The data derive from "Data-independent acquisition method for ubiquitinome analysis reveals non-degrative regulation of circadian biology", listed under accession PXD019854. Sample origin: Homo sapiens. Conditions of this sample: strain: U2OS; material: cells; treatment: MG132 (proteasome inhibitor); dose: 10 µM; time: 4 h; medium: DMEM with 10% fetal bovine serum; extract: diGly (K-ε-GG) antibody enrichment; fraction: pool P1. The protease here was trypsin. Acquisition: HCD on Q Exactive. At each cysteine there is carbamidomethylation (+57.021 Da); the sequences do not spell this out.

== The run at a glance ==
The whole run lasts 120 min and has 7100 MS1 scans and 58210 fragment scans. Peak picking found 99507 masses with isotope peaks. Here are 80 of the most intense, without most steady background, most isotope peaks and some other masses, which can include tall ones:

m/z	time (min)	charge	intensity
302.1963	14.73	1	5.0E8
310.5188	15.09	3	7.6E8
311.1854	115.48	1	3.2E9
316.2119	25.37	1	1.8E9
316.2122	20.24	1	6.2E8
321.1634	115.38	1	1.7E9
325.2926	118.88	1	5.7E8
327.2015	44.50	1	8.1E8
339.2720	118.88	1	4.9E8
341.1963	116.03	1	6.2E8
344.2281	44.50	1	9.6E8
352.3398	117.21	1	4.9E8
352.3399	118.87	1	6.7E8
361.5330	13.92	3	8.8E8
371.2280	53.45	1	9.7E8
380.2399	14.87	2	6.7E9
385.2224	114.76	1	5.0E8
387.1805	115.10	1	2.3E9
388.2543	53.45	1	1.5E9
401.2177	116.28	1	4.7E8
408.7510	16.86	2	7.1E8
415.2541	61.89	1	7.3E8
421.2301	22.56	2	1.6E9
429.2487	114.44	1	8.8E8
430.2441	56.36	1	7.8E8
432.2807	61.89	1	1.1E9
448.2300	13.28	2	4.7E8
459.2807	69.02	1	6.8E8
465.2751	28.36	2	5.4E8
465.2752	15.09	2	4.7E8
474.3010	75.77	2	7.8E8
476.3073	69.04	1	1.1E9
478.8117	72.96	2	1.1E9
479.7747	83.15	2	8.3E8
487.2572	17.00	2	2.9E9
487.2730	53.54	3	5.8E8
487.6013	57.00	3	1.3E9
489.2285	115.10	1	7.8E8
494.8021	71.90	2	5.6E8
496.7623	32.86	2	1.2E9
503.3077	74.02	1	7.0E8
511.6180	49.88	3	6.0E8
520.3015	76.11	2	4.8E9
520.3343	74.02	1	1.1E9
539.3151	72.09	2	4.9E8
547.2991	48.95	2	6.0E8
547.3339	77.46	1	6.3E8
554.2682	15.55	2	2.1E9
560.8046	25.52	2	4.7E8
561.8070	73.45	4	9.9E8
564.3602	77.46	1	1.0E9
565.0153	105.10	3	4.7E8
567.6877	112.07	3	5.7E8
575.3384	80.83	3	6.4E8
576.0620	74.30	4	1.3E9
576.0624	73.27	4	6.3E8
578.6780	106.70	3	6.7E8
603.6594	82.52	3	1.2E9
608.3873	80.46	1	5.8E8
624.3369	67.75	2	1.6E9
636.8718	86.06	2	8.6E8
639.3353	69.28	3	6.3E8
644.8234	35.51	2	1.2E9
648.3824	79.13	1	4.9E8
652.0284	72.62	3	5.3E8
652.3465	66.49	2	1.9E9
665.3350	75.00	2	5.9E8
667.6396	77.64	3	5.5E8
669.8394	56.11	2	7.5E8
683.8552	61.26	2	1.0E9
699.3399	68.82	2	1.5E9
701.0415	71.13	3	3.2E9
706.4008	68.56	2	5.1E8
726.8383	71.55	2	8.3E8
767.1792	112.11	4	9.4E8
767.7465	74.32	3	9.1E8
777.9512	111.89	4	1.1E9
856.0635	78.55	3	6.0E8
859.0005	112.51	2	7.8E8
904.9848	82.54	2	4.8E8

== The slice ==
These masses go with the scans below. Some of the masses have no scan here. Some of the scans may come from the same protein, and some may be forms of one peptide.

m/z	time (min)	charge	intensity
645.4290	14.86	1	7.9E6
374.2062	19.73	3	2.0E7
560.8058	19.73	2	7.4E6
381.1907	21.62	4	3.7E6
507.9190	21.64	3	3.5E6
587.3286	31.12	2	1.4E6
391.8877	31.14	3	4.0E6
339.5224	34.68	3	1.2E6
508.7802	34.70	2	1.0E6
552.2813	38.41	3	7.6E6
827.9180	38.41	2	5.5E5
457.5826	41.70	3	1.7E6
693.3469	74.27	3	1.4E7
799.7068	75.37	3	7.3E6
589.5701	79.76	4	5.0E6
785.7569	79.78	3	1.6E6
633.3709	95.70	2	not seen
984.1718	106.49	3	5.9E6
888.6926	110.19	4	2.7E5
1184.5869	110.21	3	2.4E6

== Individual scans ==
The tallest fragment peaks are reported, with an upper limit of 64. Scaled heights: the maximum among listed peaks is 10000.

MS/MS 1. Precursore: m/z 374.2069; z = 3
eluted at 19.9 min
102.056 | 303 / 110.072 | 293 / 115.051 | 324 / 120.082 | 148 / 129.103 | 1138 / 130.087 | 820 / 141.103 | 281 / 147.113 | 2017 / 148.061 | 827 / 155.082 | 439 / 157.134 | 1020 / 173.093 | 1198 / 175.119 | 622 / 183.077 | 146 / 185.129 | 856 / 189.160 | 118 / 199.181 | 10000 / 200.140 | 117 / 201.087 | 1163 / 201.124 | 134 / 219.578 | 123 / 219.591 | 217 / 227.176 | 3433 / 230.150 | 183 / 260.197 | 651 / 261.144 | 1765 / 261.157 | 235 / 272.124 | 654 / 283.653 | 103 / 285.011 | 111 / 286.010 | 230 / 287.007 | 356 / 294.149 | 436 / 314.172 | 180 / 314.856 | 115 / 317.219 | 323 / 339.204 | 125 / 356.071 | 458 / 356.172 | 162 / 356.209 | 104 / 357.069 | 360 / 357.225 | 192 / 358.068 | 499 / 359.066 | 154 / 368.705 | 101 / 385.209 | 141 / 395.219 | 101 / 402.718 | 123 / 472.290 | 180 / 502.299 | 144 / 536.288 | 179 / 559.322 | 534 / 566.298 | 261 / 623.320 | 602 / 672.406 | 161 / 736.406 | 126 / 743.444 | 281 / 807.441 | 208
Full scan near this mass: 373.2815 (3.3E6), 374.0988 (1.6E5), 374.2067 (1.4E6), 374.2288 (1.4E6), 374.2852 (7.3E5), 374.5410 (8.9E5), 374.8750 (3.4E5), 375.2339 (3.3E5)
Assignment: IAEALSK(gg)M(ox)K [99%]
Protein: DNA replication licensing factor MCM5 (MCM5, P33992)
Annotated peaks:
102.06,Imm-E
129.10,y1-H2O
130.09,y1-NH3
147.11,y1
157.13,a2
185.13,b2
230.15,y2-CH4SO
294.15,y2
314.17,b3
368.71,y5(2+)
385.21,b4
395.22,y6-H2O(2+)
472.29,y3-CH4SO
536.29,y3
559.32,y4-CH4SO
623.32,y4
672.41,y5-CH4SO
736.41,y5
743.44,y6-CH4SO
807.44,y6

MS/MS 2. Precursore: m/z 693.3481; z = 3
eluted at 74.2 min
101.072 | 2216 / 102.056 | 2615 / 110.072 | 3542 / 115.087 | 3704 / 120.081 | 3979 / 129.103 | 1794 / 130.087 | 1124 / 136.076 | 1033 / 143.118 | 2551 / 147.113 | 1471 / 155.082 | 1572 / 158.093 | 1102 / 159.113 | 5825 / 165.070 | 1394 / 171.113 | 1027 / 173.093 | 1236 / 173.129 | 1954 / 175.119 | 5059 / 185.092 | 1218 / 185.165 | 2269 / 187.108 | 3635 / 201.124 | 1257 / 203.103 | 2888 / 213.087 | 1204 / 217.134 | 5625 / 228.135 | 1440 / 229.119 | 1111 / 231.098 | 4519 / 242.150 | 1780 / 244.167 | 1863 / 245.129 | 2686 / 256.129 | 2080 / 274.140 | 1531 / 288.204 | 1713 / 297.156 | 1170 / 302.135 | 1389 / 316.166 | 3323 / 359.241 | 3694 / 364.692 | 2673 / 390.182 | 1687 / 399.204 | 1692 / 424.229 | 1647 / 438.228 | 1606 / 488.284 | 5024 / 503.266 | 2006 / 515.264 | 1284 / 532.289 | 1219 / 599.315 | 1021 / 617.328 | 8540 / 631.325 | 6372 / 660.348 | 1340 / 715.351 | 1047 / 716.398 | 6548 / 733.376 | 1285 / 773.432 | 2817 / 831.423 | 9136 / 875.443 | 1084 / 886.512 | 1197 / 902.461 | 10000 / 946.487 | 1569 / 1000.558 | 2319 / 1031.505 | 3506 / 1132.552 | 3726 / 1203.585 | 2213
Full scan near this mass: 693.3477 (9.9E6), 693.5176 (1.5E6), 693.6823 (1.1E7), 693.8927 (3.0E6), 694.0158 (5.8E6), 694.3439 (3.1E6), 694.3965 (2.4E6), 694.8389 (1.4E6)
Assignment: M(ox)K(gg)LQPFATEADVEEALR [99%]
Protein: DNA replication licensing factor MCM5 (MCM5, P33992)
Annotated peaks:
101.07,Imm-Q
102.06,Imm-E
120.08,Imm-F
155.08,int(AT-H2O)
158.09,y1-NH3
173.09,int(AT)
175.12,y1
201.12,int(VE-CO)
203.10,int(TE-CO)
213.09,int(TE-H2O)
217.13,int(PF-CO)
229.12,int(VE)
231.10,int(TE)
242.15,int(LQ)
245.13,int(PF)
288.20,y2
302.14,int(ATE)
316.17,b4(2+)
359.24,y3
364.69,b5(2+)
390.18,b2
438.23,b6(2+)
488.28,y4
503.27,b3
515.26,b8-H2O(2+)
599.32,y5-H2O
617.33,y5
631.33,b4
715.35,y13-H2O(2+)
716.40,y6
831.42,y7
875.44,b6
902.46,y8
946.49,b7
1031.51,y9
1132.55,y10
1203.59,y11
Probable co-eluting peptide: SVSLNLLQTHFK/2 at m/z 693.89, with y1 147.11, b2 187.11, b3 274.14, y4 532.29, y5 660.35, y6 773.43, y7 886.51, y8 1000.56

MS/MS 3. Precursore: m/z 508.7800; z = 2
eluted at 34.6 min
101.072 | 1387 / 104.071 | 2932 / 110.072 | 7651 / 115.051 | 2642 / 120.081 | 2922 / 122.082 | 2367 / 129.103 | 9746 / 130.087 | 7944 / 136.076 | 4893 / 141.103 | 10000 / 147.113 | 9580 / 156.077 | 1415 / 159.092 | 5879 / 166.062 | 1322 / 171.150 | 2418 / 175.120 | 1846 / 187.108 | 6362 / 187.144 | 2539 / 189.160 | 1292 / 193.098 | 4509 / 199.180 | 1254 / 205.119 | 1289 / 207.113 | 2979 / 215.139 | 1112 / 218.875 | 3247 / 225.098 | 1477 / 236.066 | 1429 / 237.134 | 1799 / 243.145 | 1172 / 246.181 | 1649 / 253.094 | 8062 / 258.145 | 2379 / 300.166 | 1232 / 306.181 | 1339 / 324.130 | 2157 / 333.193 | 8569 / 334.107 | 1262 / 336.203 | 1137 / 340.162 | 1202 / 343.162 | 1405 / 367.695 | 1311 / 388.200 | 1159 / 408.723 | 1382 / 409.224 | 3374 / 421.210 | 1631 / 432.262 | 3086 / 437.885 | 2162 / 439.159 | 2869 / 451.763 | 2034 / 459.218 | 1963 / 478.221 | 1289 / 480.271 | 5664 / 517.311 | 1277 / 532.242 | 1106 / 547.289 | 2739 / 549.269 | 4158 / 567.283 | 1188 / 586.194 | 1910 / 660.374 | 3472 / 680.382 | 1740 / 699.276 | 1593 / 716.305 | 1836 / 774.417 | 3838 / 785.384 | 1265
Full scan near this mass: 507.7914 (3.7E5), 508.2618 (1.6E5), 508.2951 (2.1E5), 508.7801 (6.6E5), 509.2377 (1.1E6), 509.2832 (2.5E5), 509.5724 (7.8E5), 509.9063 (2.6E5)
Assignment: K(gg)NIDVWK [99%]
Protein: RNA cytosine C(5)-methyltransferase NSUN2 (NSUN2, Q08J23)
Annotated peaks:
129.10,y1-H2O
130.09,y1-NH3
147.11,y1
159.09,Imm-W
333.19,y2
340.16,b2-NH3
343.16,int(NID)
432.26,y3
547.29,y4
660.37,y5
774.42,y6

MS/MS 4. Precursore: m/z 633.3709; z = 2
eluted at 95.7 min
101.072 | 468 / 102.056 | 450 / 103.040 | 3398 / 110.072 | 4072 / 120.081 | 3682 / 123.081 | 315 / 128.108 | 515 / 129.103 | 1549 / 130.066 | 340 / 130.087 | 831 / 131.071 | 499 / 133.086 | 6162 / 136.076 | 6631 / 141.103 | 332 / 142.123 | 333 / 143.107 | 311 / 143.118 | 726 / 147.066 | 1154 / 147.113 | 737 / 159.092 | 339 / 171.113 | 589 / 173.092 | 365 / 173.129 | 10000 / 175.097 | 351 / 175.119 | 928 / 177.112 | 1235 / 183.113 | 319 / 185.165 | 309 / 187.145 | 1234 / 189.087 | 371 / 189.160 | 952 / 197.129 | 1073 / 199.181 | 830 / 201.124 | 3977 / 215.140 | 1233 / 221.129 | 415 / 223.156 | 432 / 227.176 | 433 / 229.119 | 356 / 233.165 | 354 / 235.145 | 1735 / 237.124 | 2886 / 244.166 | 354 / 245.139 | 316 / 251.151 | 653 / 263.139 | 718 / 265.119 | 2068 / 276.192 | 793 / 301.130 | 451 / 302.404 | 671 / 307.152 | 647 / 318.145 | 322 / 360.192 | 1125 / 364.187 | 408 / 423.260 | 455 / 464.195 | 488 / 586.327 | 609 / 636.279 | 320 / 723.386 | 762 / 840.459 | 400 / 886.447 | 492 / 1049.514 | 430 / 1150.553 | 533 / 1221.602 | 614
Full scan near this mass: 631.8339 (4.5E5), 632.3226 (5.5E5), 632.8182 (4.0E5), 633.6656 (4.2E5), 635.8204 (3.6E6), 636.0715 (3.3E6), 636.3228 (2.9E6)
Assignment: no confident match

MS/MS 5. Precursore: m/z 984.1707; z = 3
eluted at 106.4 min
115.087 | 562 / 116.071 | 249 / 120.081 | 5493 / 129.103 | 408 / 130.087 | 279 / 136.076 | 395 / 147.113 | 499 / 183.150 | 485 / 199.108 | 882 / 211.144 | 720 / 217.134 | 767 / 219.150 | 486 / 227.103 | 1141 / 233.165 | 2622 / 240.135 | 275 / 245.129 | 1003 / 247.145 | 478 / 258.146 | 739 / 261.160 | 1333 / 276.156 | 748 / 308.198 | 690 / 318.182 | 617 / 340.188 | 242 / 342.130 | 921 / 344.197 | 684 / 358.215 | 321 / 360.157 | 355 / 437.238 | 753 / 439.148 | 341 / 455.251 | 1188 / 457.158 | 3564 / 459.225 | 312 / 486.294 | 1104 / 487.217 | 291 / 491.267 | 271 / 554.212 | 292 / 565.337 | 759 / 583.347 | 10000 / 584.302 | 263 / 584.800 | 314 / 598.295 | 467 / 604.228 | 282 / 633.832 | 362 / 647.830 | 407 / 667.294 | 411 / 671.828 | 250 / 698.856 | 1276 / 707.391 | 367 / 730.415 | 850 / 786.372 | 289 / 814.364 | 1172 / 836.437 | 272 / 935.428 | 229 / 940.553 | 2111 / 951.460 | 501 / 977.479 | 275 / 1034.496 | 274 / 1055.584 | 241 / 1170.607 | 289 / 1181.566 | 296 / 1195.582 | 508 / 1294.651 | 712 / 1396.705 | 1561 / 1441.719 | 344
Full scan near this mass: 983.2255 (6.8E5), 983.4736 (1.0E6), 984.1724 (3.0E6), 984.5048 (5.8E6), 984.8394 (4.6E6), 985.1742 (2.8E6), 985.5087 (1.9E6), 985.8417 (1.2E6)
Assignment: LFGFK(gg)EDPFVFIPEDDPLFPPIEK [99%]
Protein: RNA cytosine C(5)-methyltransferase NSUN2 (NSUN2, Q08J23)
Annotated peaks:
120.08,Imm-F
129.10,y1-H2O
130.09,y1-NH3
147.11,y1
183.15,int(IP-CO)
199.11,int(PE-CO)
211.14,int(IP)
217.13,int(PF-CO)
219.15,int(FV-CO)
227.10,int(PE)
233.17,a2
245.13,int(PF)
247.15,int(FV)
258.15,y2-H2O
261.16,b2
276.16,y2
308.20,int(PPI)
318.18,b3
340.19,int(IPE)
342.13,int(EDP)
344.20,int(PFV)
358.22,int(FIP)
360.16,int(DPF)
437.24,int(PPIE)
457.16,int(PEDD)
459.23,int(DPFV)
486.29,y4
487.22,int(K(gg)ED)
491.27,int(PFVF)
554.21,int(PEDDP)
565.34,y5-H2O
583.35,y5
598.30,b9(2+)
647.83,b10(2+)
667.29,int(PEDDPL)
698.86,y12(2+)
707.39,b5
730.42,y6
836.44,b6
940.55,y8
951.46,b7
1055.58,y9
1170.61,y10
1195.58,b9
1294.65,b10
1396.71,y12
1441.72,b11

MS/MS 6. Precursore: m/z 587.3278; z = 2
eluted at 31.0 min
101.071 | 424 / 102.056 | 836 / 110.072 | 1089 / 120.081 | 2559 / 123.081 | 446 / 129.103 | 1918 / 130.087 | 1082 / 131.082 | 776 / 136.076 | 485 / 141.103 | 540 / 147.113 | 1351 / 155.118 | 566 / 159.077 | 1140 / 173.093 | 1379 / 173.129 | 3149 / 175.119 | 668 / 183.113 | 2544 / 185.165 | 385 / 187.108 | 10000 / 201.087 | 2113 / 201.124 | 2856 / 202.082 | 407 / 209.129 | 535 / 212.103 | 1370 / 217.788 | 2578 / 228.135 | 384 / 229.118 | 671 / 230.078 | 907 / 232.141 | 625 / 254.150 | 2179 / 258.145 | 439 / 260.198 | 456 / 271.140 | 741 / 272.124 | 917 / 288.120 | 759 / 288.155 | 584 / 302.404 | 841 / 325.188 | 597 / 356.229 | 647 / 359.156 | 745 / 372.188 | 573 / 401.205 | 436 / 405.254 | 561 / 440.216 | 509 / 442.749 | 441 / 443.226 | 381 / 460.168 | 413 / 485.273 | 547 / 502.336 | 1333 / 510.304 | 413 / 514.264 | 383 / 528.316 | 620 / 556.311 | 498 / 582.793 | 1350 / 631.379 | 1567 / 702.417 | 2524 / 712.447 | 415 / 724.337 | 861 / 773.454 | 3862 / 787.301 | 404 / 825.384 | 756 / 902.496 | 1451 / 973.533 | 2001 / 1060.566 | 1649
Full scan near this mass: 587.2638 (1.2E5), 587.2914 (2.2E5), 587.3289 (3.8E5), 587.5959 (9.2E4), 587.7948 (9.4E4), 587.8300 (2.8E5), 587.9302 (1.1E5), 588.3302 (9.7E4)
Assignment: LSAEAAEK(gg)LK [99%]
Protein: DNA replication licensing factor MCM5 (MCM5, P33992)
Annotated peaks:
102.06,Imm-E
129.10,y1-H2O
130.09,y1-NH3
147.11,y1
173.13,a2
183.11,b2-H2O
201.12,b2
254.15,b3-H2O
260.20,y2
272.12,int(AEA)
288.12,int(SAE)
359.16,int(SAEA)
401.21,b4
442.75,y7-H2O(2+)
443.23,int(AEK(gg))
485.27,int(EK(gg)L)
502.34,y3
514.26,int(AAEK(gg))
556.31,int(AEK(gg)L)
631.38,y4
702.42,y5
773.45,y6
902.50,y7
973.53,y8
1060.57,y9

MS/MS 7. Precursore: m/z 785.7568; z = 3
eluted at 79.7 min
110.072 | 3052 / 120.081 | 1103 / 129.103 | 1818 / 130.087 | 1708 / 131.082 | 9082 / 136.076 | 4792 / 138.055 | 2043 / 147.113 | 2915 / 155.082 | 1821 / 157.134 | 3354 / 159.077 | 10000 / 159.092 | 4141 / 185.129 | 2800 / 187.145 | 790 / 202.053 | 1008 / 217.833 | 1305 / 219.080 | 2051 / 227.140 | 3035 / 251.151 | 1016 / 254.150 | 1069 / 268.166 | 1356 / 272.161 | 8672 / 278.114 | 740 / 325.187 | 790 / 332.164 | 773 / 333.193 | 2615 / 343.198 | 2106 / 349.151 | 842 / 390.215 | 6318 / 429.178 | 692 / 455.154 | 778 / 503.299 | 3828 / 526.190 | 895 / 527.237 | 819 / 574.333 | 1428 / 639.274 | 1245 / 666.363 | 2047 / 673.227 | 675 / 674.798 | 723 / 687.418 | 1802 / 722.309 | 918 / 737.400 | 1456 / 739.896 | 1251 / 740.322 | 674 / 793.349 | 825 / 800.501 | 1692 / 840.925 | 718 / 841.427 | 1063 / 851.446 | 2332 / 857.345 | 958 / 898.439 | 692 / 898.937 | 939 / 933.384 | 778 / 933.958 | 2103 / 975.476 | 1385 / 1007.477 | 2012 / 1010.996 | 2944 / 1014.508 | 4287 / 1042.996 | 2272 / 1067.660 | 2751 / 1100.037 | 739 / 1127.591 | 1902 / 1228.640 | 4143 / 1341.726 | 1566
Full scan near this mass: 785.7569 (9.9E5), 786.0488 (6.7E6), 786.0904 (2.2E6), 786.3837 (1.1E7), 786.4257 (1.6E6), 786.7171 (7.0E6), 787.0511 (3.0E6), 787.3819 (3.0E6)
Assignment: SDM(ox)M(ox)SHLVK(gg)IPGIIIAASAVR [90%]
Protein: DNA replication licensing factor MCM5 (MCM5, P33992)
Annotated peaks:
110.07,Imm-H
503.30,y5
574.33,y6
687.42,y7
800.50,y8
933.38,b8
1067.66,y11
Probable co-eluting peptide: SALAM(ox)ADSDHLTIYNAYLGWK/3 at m/z 786.05, with y1 147.11, b2 159.08, b3 272.16, y2 333.19, b4 343.20, y3 390.22, y5 666.36, y6 737.40, y7 851.45, y8 1014.51, y9 1127.59, y10 1228.64, y11 1341.73

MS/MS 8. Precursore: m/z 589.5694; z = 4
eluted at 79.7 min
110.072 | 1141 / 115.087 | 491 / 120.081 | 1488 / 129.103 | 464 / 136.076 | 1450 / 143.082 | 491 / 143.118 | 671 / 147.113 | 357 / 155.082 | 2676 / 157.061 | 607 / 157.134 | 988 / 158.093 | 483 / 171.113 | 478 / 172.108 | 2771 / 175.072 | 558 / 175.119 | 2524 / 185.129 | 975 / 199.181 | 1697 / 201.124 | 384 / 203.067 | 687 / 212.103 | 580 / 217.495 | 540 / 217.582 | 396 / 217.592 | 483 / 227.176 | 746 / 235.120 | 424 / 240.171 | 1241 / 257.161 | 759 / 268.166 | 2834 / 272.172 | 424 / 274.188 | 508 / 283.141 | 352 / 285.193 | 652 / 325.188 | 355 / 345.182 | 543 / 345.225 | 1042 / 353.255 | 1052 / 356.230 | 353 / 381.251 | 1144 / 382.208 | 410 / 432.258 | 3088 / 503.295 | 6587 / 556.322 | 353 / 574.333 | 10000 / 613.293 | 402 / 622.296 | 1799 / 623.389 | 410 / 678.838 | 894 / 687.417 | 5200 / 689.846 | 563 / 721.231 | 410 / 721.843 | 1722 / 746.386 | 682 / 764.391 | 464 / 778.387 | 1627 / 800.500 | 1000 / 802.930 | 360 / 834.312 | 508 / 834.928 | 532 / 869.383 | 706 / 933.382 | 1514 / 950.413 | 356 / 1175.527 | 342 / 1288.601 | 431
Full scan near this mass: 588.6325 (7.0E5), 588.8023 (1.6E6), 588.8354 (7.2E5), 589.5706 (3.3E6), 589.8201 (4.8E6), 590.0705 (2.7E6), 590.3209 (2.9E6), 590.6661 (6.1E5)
The same neutral mass as scan 7, in a different charge state and at about the same time. Shared peaks include scan 7's b8, y5, y6, y7 and y8.
Assignment: SDM(ox)M(ox)SHLVK(gg)IPGIIIAASAVR [99%]
Protein: DNA replication licensing factor MCM5 (MCM5, P33992)
Annotated peaks:
110.07,Imm-H
115.09,int(AA-CO)
143.08,int(AA)
143.12,int(GI-CO)
155.08,int(PG)
157.13,int(IA-CO)
158.09,y1-NH3
171.11,int(GI)
175.07,a2
175.12,y1
185.13,int(IA)
199.18,int(II-CO)
203.07,b2
227.18,int(II)
257.16,y2-NH3
268.17,int(IPG)
274.19,y2
345.23,y3
356.23,int(K(gg)I)
381.25,int(IPGI)
432.26,y4
503.30,y5
556.32,y6-H2O
574.33,y6
687.42,y7
721.23,b6
721.84,b12(2+)
778.39,b13(2+)
800.50,y8
834.31,b7
834.93,b14(2+)
869.38,b8-CH4SO
933.38,b8
1175.53,b9
1288.60,b10

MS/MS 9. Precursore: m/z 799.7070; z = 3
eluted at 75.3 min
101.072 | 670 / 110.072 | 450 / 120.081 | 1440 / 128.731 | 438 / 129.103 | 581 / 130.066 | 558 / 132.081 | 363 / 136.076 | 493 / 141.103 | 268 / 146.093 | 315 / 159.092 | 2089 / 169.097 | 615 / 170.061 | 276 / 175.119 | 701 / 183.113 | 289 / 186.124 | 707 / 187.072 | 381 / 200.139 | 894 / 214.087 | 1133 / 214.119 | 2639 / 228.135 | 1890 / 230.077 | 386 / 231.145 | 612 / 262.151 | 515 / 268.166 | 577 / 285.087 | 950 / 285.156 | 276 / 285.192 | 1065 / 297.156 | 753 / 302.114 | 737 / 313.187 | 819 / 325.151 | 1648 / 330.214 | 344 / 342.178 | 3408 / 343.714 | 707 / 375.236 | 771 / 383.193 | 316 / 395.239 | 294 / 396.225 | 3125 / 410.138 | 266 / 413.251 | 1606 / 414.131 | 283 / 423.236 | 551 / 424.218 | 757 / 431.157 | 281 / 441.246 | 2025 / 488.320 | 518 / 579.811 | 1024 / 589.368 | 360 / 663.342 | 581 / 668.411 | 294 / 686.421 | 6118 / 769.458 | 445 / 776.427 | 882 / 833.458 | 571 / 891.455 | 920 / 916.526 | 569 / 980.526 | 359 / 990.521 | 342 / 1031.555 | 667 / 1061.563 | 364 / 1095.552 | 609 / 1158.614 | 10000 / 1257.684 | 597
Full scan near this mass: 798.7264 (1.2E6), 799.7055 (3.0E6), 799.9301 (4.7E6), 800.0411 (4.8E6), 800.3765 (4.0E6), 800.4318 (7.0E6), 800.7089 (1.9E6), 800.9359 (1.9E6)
Assignment: WDETK(gg)GEDNIDFM(ox)PTILSR [99%]
Protein: DNA replication licensing factor MCM5 (MCM5, P33992)
Annotated peaks:
120.08,Imm-F
159.09,Imm-W
175.12,y1
262.15,y2
302.11,b2
343.71,y6(2+)
375.24,y3
410.14,int(DFM(ox))
431.16,b3
488.32,y4
589.37,y5
668.41,y6-H2O
686.42,y6
769.46,y7-CH4SO
833.46,y7
916.53,y8-CH4SO
980.53,y8
1031.56,y9-CH4SO
1095.55,y9
Probable co-eluting peptide: GGVQVPAVDISSSLGGR/2 at m/z 799.93, with b3 214.12, b4 342.18, b5 441.25, y7 663.34, y8 776.43, y9 891.46, y10 990.52, y11 1061.56, y12 1158.61, y13 1257.68

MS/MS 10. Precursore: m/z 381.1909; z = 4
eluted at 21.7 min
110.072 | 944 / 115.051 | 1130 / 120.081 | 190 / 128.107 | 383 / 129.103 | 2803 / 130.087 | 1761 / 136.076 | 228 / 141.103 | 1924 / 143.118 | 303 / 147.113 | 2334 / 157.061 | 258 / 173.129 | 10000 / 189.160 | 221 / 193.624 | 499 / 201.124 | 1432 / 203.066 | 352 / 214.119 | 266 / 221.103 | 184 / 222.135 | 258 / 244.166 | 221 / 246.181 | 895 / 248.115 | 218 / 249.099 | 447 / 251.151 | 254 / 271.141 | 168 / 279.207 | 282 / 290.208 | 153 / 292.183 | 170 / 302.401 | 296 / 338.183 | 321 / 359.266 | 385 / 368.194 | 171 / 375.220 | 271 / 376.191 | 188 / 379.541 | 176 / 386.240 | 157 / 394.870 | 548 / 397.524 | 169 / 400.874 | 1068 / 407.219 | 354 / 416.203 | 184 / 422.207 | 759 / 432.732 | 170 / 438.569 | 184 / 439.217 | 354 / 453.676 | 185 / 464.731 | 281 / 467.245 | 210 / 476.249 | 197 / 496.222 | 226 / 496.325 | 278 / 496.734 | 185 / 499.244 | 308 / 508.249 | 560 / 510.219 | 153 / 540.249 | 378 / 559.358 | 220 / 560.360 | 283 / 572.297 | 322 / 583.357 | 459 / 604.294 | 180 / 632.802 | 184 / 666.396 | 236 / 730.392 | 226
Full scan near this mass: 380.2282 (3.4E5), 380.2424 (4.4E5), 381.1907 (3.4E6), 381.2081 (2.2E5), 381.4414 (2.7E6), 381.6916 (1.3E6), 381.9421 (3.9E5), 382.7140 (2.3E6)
Assignment: SLK(gg)SDM(ox)M(ox)SHLVK [99%]
Protein: DNA replication licensing factor MCM5 (MCM5, P33992)
Annotated peaks:
110.07,Imm-H
129.10,y1-H2O
130.09,y1-NH3
147.11,y1
173.13,a2
201.12,b2
203.07,int(SD)
222.14,b3(2+)
246.18,y2
251.15,int(HL)
292.18,y5(2+)
338.18,int(SHL)
359.27,y3
407.22,y7-CH4SO(2+)
439.22,y7(2+)
464.73,y8-CH4SO(2+)
496.33,y4
496.73,y8(2+)
508.25,y9-CH4SO(2+)
540.25,y9(2+)
583.36,y5
666.40,y6-CH4SO
730.39,y6

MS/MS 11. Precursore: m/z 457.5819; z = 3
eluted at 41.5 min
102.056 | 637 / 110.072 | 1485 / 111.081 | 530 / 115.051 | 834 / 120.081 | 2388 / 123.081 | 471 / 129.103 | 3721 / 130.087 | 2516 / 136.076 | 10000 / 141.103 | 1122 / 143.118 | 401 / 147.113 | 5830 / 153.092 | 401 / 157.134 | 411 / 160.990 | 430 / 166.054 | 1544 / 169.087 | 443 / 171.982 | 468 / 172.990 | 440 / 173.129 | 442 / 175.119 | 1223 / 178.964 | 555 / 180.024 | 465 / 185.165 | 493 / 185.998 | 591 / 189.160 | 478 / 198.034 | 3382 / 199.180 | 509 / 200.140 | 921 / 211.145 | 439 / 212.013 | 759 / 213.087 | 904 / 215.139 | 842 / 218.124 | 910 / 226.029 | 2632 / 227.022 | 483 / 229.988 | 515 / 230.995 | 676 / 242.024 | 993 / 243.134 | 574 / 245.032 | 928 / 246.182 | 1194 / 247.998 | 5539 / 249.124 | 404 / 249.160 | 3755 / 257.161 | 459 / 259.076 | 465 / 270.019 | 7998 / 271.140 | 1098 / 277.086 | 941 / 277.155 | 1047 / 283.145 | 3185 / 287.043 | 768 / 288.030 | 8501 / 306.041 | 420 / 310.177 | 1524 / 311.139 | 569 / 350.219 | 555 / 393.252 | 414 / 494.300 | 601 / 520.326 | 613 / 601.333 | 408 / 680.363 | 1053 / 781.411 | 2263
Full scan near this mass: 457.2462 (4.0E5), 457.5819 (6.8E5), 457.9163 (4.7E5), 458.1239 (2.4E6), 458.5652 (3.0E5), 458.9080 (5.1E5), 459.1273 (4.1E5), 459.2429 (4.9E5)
Assignment: YLAK(gg)TGETFVK [99%]
Protein: Dedicator of cytokinesis protein 1 (DOCK1, Q14185)
Annotated peaks:
102.06,Imm-E
120.08,Imm-F
129.10,y1-H2O
130.09,y1-NH3
136.08,Imm-Y
147.11,y1
246.18,y2
249.16,a2
277.16,b2
393.25,y3
494.30,y4
680.36,y6
781.41,y7

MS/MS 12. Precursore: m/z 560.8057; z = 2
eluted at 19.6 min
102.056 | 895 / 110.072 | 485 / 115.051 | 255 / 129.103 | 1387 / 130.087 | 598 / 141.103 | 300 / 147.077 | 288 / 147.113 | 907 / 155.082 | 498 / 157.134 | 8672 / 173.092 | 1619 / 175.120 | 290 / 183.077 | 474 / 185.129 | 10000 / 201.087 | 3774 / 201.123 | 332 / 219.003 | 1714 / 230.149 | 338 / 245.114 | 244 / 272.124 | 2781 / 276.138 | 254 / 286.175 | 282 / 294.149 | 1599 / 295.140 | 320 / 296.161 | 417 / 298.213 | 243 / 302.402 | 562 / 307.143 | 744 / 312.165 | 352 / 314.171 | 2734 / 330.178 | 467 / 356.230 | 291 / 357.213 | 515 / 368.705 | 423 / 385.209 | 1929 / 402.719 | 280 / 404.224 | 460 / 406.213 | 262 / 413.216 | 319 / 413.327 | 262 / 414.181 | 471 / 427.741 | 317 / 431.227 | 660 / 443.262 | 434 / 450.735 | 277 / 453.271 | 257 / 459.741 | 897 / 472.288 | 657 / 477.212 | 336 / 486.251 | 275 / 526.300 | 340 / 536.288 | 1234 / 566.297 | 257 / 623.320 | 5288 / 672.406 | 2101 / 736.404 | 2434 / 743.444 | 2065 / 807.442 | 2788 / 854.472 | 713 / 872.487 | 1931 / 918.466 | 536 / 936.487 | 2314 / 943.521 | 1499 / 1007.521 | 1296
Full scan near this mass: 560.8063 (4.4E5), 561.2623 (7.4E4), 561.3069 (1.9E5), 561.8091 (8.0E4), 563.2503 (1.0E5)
Same neutral mass as scan 1, in a different charge state and at about the same time. Shared peaks include that scan's b4, y1, y2, y3, y4, y5, y5(2+) and y6.
Assignment: IAEALSK(gg)M(ox)K [99%]
Protein: DNA replication licensing factor MCM5 (MCM5, P33992)
Annotated peaks:
102.06,Imm-E
129.10,y1-H2O
130.09,y1-NH3
147.11,y1
157.13,a2
173.09,int(AE-CO)
183.08,int(AE-H2O)
185.13,b2
201.09,int(AE)
201.12,int(LS)
230.15,y2-CH4SO
272.12,int(AEA)
276.14,y2-H2O
286.18,a3
294.15,y2
296.16,b3-H2O
312.17,y4(2+)
314.17,b3
330.18,int(SK(gg))
357.21,a4
368.71,y5(2+)
385.21,b4
404.22,y6(2+)
443.26,int(LSK(gg))
459.74,y7-H2O(2+)
472.29,y3-CH4SO
477.21,int(SK(gg)M(ox))
536.29,y3
623.32,y4
672.41,y5-CH4SO
736.40,y5
743.44,y6-CH4SO
807.44,y6
872.49,y7-CH4SO
918.47,y7-H2O
936.49,y7
943.52,y8-CH4SO
1007.52,y8

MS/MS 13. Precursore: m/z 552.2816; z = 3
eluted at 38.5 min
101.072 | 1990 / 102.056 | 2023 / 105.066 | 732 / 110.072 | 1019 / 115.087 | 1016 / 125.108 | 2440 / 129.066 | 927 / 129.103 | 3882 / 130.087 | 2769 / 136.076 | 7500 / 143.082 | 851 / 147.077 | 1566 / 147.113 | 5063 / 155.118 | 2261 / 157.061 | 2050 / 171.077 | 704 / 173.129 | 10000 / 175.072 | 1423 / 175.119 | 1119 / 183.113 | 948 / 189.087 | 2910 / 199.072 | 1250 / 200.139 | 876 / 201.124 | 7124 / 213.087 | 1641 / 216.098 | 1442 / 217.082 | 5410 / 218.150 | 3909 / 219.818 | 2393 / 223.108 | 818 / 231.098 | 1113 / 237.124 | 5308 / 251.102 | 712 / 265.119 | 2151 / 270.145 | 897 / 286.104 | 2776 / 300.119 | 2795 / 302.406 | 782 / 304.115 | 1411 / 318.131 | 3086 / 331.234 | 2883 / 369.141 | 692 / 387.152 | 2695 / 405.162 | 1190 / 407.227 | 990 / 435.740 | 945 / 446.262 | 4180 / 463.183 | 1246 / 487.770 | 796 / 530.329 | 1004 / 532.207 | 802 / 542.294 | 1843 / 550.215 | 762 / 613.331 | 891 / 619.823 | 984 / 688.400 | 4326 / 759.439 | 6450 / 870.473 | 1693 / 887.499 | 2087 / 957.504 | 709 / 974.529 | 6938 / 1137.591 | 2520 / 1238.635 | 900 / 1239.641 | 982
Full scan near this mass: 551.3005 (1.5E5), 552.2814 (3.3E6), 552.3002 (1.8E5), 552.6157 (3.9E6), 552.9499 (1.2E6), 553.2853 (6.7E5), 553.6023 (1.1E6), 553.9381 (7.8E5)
Assignment: LSSETYSQAK(gg)DLAK [99%]
Protein: RNA cytosine C(5)-methyltransferase NSUN2 (NSUN2, Q08J23)
Annotated peaks:
101.07,Imm-Q
102.06,Imm-E
129.10,y1-H2O
130.09,y1-NH3
136.08,Imm-Y
147.08,int(SS-CO)
147.11,y1
157.06,int(SS-H2O)
173.13,a2
175.07,int(SS)
183.11,b2-H2O
189.09,int(SE-CO)
199.07,int(SE-H2O)
200.14,y2-H2O
201.12,b2
213.09,int(ET-H2O)
216.10,int(SQ)
217.08,int(SE)
218.15,y2
223.11,int(YS-CO)
231.10,int(ET)
237.12,int(TY-CO)
251.10,int(YS)
265.12,int(TY)
270.15,b3-H2O
286.10,int(SSE-H2O)
300.12,int(SET-H2O)
304.12,int(SSE)
318.13,int(SET)
331.23,y3
405.16,int(SSET)
435.74,y7-NH3(2+)
446.26,y4
487.77,y8(2+)
542.29,int(AK(gg)DL)
619.82,y10(2+)
688.40,y5
759.44,y6
870.47,y7-NH3
887.50,y7
957.50,y8-NH3
974.53,y8
1137.59,y9
1238.64,y10
1239.64,y10+i

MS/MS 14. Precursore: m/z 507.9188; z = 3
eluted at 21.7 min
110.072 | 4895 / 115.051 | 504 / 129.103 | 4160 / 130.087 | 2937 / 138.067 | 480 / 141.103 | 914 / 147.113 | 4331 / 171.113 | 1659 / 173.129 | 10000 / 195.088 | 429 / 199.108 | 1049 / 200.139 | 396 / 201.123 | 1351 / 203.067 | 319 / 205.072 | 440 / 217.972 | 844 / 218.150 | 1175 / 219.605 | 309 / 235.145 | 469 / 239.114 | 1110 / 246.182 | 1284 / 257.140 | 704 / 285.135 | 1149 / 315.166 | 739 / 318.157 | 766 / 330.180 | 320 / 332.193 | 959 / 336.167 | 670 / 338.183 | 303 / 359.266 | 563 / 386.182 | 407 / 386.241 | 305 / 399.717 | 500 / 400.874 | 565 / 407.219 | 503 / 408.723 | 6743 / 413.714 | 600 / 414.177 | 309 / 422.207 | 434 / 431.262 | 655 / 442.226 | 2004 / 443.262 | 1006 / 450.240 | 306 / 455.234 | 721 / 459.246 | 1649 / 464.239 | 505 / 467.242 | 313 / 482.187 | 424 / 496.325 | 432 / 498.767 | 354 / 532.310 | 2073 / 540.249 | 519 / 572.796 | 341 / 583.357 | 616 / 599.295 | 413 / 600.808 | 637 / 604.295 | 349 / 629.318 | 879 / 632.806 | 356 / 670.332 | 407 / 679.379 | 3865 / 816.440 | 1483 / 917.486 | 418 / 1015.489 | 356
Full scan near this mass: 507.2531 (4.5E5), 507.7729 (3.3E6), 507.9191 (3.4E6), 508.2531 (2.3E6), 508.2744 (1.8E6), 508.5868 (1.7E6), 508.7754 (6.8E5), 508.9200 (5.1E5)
The same neutral mass as scan 10, in a different charge state and at about the same time. The peaks in common include scan 10's b2, y1, y2, y3, y4, y5 and y9(2+).
Assignment: SLK(gg)SDM(ox)M(ox)SHLVK [99%]
Protein: DNA replication licensing factor MCM5 (MCM5, P33992)
Annotated peaks:
110.07,Imm-H
129.10,y1-H2O
130.09,y1-NH3
147.11,y1
173.13,a2
201.12,b2
246.18,y2
257.14,b4-NH3(2+)
338.18,int(SHL)
359.27,y3
443.26,b3
496.33,y4
540.25,y9(2+)
583.36,y5
1015.49,y9-CH4SO

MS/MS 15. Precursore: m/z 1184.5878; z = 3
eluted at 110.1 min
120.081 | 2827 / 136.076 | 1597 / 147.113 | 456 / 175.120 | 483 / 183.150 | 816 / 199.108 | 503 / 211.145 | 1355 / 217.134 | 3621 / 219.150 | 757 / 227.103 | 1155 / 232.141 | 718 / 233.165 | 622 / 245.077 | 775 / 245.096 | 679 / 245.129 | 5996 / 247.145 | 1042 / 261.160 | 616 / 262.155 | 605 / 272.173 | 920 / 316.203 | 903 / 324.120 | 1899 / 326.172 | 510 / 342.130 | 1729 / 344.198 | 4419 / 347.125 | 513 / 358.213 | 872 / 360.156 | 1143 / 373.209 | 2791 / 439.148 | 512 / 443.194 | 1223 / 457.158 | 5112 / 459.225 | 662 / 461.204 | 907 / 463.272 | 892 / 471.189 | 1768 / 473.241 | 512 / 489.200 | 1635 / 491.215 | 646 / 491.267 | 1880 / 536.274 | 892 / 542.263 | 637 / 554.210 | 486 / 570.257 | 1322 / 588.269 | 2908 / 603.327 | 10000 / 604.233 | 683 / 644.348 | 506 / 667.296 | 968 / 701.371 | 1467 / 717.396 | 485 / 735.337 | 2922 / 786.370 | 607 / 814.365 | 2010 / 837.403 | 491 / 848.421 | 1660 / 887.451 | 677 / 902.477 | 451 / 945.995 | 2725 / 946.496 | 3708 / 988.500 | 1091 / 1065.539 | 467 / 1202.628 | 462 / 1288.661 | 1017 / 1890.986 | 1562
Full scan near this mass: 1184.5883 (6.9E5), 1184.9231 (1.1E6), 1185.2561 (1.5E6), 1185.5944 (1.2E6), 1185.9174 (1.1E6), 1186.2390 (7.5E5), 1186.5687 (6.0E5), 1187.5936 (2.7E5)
Assignment: EDPFVFIPEDDPLFPPIEK(gg)FYALDPSFPR [90%]
Protein: RNA cytosine C(5)-methyltransferase NSUN2 (NSUN2, Q08J23)
Annotated peaks:
120.08,Imm-F
136.08,Imm-Y
175.12,y1
183.15,int(IP-CO)
199.11,int(PE-CO)
211.15,int(IP)
219.15,int(FV-CO)
227.10,int(PE)
233.17,int(FI-CO)
245.08,b2
245.13,y4-NH3(2+)
247.15,int(FV)
261.16,int(FI)
272.17,y2
324.12,b3-H2O
326.17,int(DPL)
342.13,b3
344.20,int(PFV)
358.21,int(FIP)
360.16,int(DPF)
457.16,int(PEDD)
459.23,int(DPFV)
461.20,a4
471.19,b4-H2O
473.24,int(DPLF)
489.20,b4
491.27,int(PFVF)
554.21,int(PEDDP)
570.26,b5-H2O
588.27,b5
603.33,y5
667.30,int(PEDDPL)
735.34,b6
848.42,b7
902.48,y8
946.00,y15(2+)
946.50,y15(2+)+i
1065.54,y9
1890.99,y15
Probable co-eluting peptide: DLGDGVYGFEYYPM(ox)VPGTYIVTITWGGQNIGR/3 at m/z 1185.57, with y2 232.14, y6 644.35, y7 701.37, y8 887.45, y9 988.50, y11 1202.63

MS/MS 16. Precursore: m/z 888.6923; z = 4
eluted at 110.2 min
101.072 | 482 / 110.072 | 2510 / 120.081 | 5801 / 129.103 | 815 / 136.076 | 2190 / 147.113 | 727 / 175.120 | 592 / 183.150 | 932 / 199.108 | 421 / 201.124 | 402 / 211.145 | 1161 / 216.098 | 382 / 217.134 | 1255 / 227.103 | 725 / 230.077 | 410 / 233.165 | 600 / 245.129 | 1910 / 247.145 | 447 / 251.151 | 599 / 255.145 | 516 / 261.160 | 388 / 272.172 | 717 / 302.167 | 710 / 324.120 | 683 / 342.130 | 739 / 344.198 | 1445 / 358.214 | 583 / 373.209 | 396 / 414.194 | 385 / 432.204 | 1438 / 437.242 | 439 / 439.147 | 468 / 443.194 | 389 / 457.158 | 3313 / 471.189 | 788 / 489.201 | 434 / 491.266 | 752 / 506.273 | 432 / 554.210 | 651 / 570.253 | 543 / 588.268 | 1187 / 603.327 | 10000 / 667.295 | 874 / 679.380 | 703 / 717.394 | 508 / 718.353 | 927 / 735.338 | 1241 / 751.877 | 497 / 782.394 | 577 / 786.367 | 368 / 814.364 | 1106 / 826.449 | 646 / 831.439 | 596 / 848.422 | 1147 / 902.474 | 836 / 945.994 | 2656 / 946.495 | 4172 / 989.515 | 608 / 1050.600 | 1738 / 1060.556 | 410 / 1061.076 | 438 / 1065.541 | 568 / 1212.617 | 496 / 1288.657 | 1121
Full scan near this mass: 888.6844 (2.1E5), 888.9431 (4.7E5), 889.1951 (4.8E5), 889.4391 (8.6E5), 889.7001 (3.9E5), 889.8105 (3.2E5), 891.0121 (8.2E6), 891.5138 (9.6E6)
Same neutral mass as scan 15, in a different charge state and at about the same time. Shared peaks include scan 15's b6, b7, y1, y2, y5, y8, y9 and y15(2+).
Assignment: EDPFVFIPEDDPLFPPIEK(gg)FYALDPSFPR [99%]
Protein: RNA cytosine C(5)-methyltransferase NSUN2 (NSUN2, Q08J23)
Annotated peaks:
120.08,Imm-F
136.08,Imm-Y
175.12,y1
183.15,int(IP-CO)
199.11,int(PE-CO)
211.15,int(IP)
227.10,int(PE)
233.17,int(FI-CO)
245.13,y4-NH3(2+)
247.15,int(FV)
255.15,y2-NH3
261.16,int(FI)
272.17,y2
302.17,y5(2+)
324.12,b3-H2O
342.13,b3
344.20,int(PFV)
358.21,int(FIP)
437.24,int(PPIE)
457.16,int(PEDD)
471.19,b4-H2O
489.20,b4
491.27,int(PFVF)
506.27,y4
554.21,int(PEDDP)
570.25,b5-H2O
588.27,b5
603.33,y5
667.30,int(PEDDPL)
679.38,int(PPIEK(gg))
718.35,y6
735.34,b6
826.45,int(PPIEK(gg)F)
831.44,y7
848.42,b7
902.47,y8
945.99,y15(2+)
946.50,y15(2+)+i
1065.54,y9
1212.62,y10

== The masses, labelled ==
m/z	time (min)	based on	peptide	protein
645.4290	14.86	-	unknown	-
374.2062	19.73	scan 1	IAEALSK(gg)M(ox)K	MCM5
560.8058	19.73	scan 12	IAEALSK(gg)M(ox)K	MCM5
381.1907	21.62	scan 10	SLK(gg)SDM(ox)M(ox)SHLVK	MCM5
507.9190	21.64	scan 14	SLK(gg)SDM(ox)M(ox)SHLVK	MCM5
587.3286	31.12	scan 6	LSAEAAEK(gg)LK	MCM5
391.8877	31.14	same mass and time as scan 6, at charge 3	LSAEAAEK(gg)LK	MCM5
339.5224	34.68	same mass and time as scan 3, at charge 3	K(gg)NIDVWK	NSUN2
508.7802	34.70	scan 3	K(gg)NIDVWK	NSUN2
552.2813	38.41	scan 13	LSSETYSQAK(gg)DLAK	NSUN2
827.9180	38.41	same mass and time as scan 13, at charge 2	LSSETYSQAK(gg)DLAK	NSUN2
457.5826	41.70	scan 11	YLAK(gg)TGETFVK	DOCK1
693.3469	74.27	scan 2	M(ox)K(gg)LQPFATEADVEEALR	MCM5
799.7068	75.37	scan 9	WDETK(gg)GEDNIDFM(ox)PTILSR	MCM5
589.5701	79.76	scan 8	SDM(ox)M(ox)SHLVK(gg)IPGIIIAASAVR	MCM5
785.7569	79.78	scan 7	SDM(ox)M(ox)SHLVK(gg)IPGIIIAASAVR	MCM5
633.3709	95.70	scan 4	unknown	-
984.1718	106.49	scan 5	LFGFK(gg)EDPFVFIPEDDPLFPPIEK	NSUN2
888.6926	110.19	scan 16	EDPFVFIPEDDPLFPPIEK(gg)FYALDPSFPR	NSUN2
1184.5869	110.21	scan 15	EDPFVFIPEDDPLFPPIEK(gg)FYALDPSFPR	NSUN2

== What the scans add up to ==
- Scans 1, 2, 6, 7, 8, 9, 10, 12 and 14: 6 peptides of DNA replication licensing factor MCM5 (MCM5, P33992). These scans cover residues 139-162, 495-513, 574-583 and 619-642 of its 734 residues.
- Scans 3, 5, 13, 15 and 16: 4 peptides of RNA cytosine C(5)-methyltransferase NSUN2 (NSUN2, Q08J23). These scans cover residues 279-285, 512-545 and 641-654 of its 767 residues.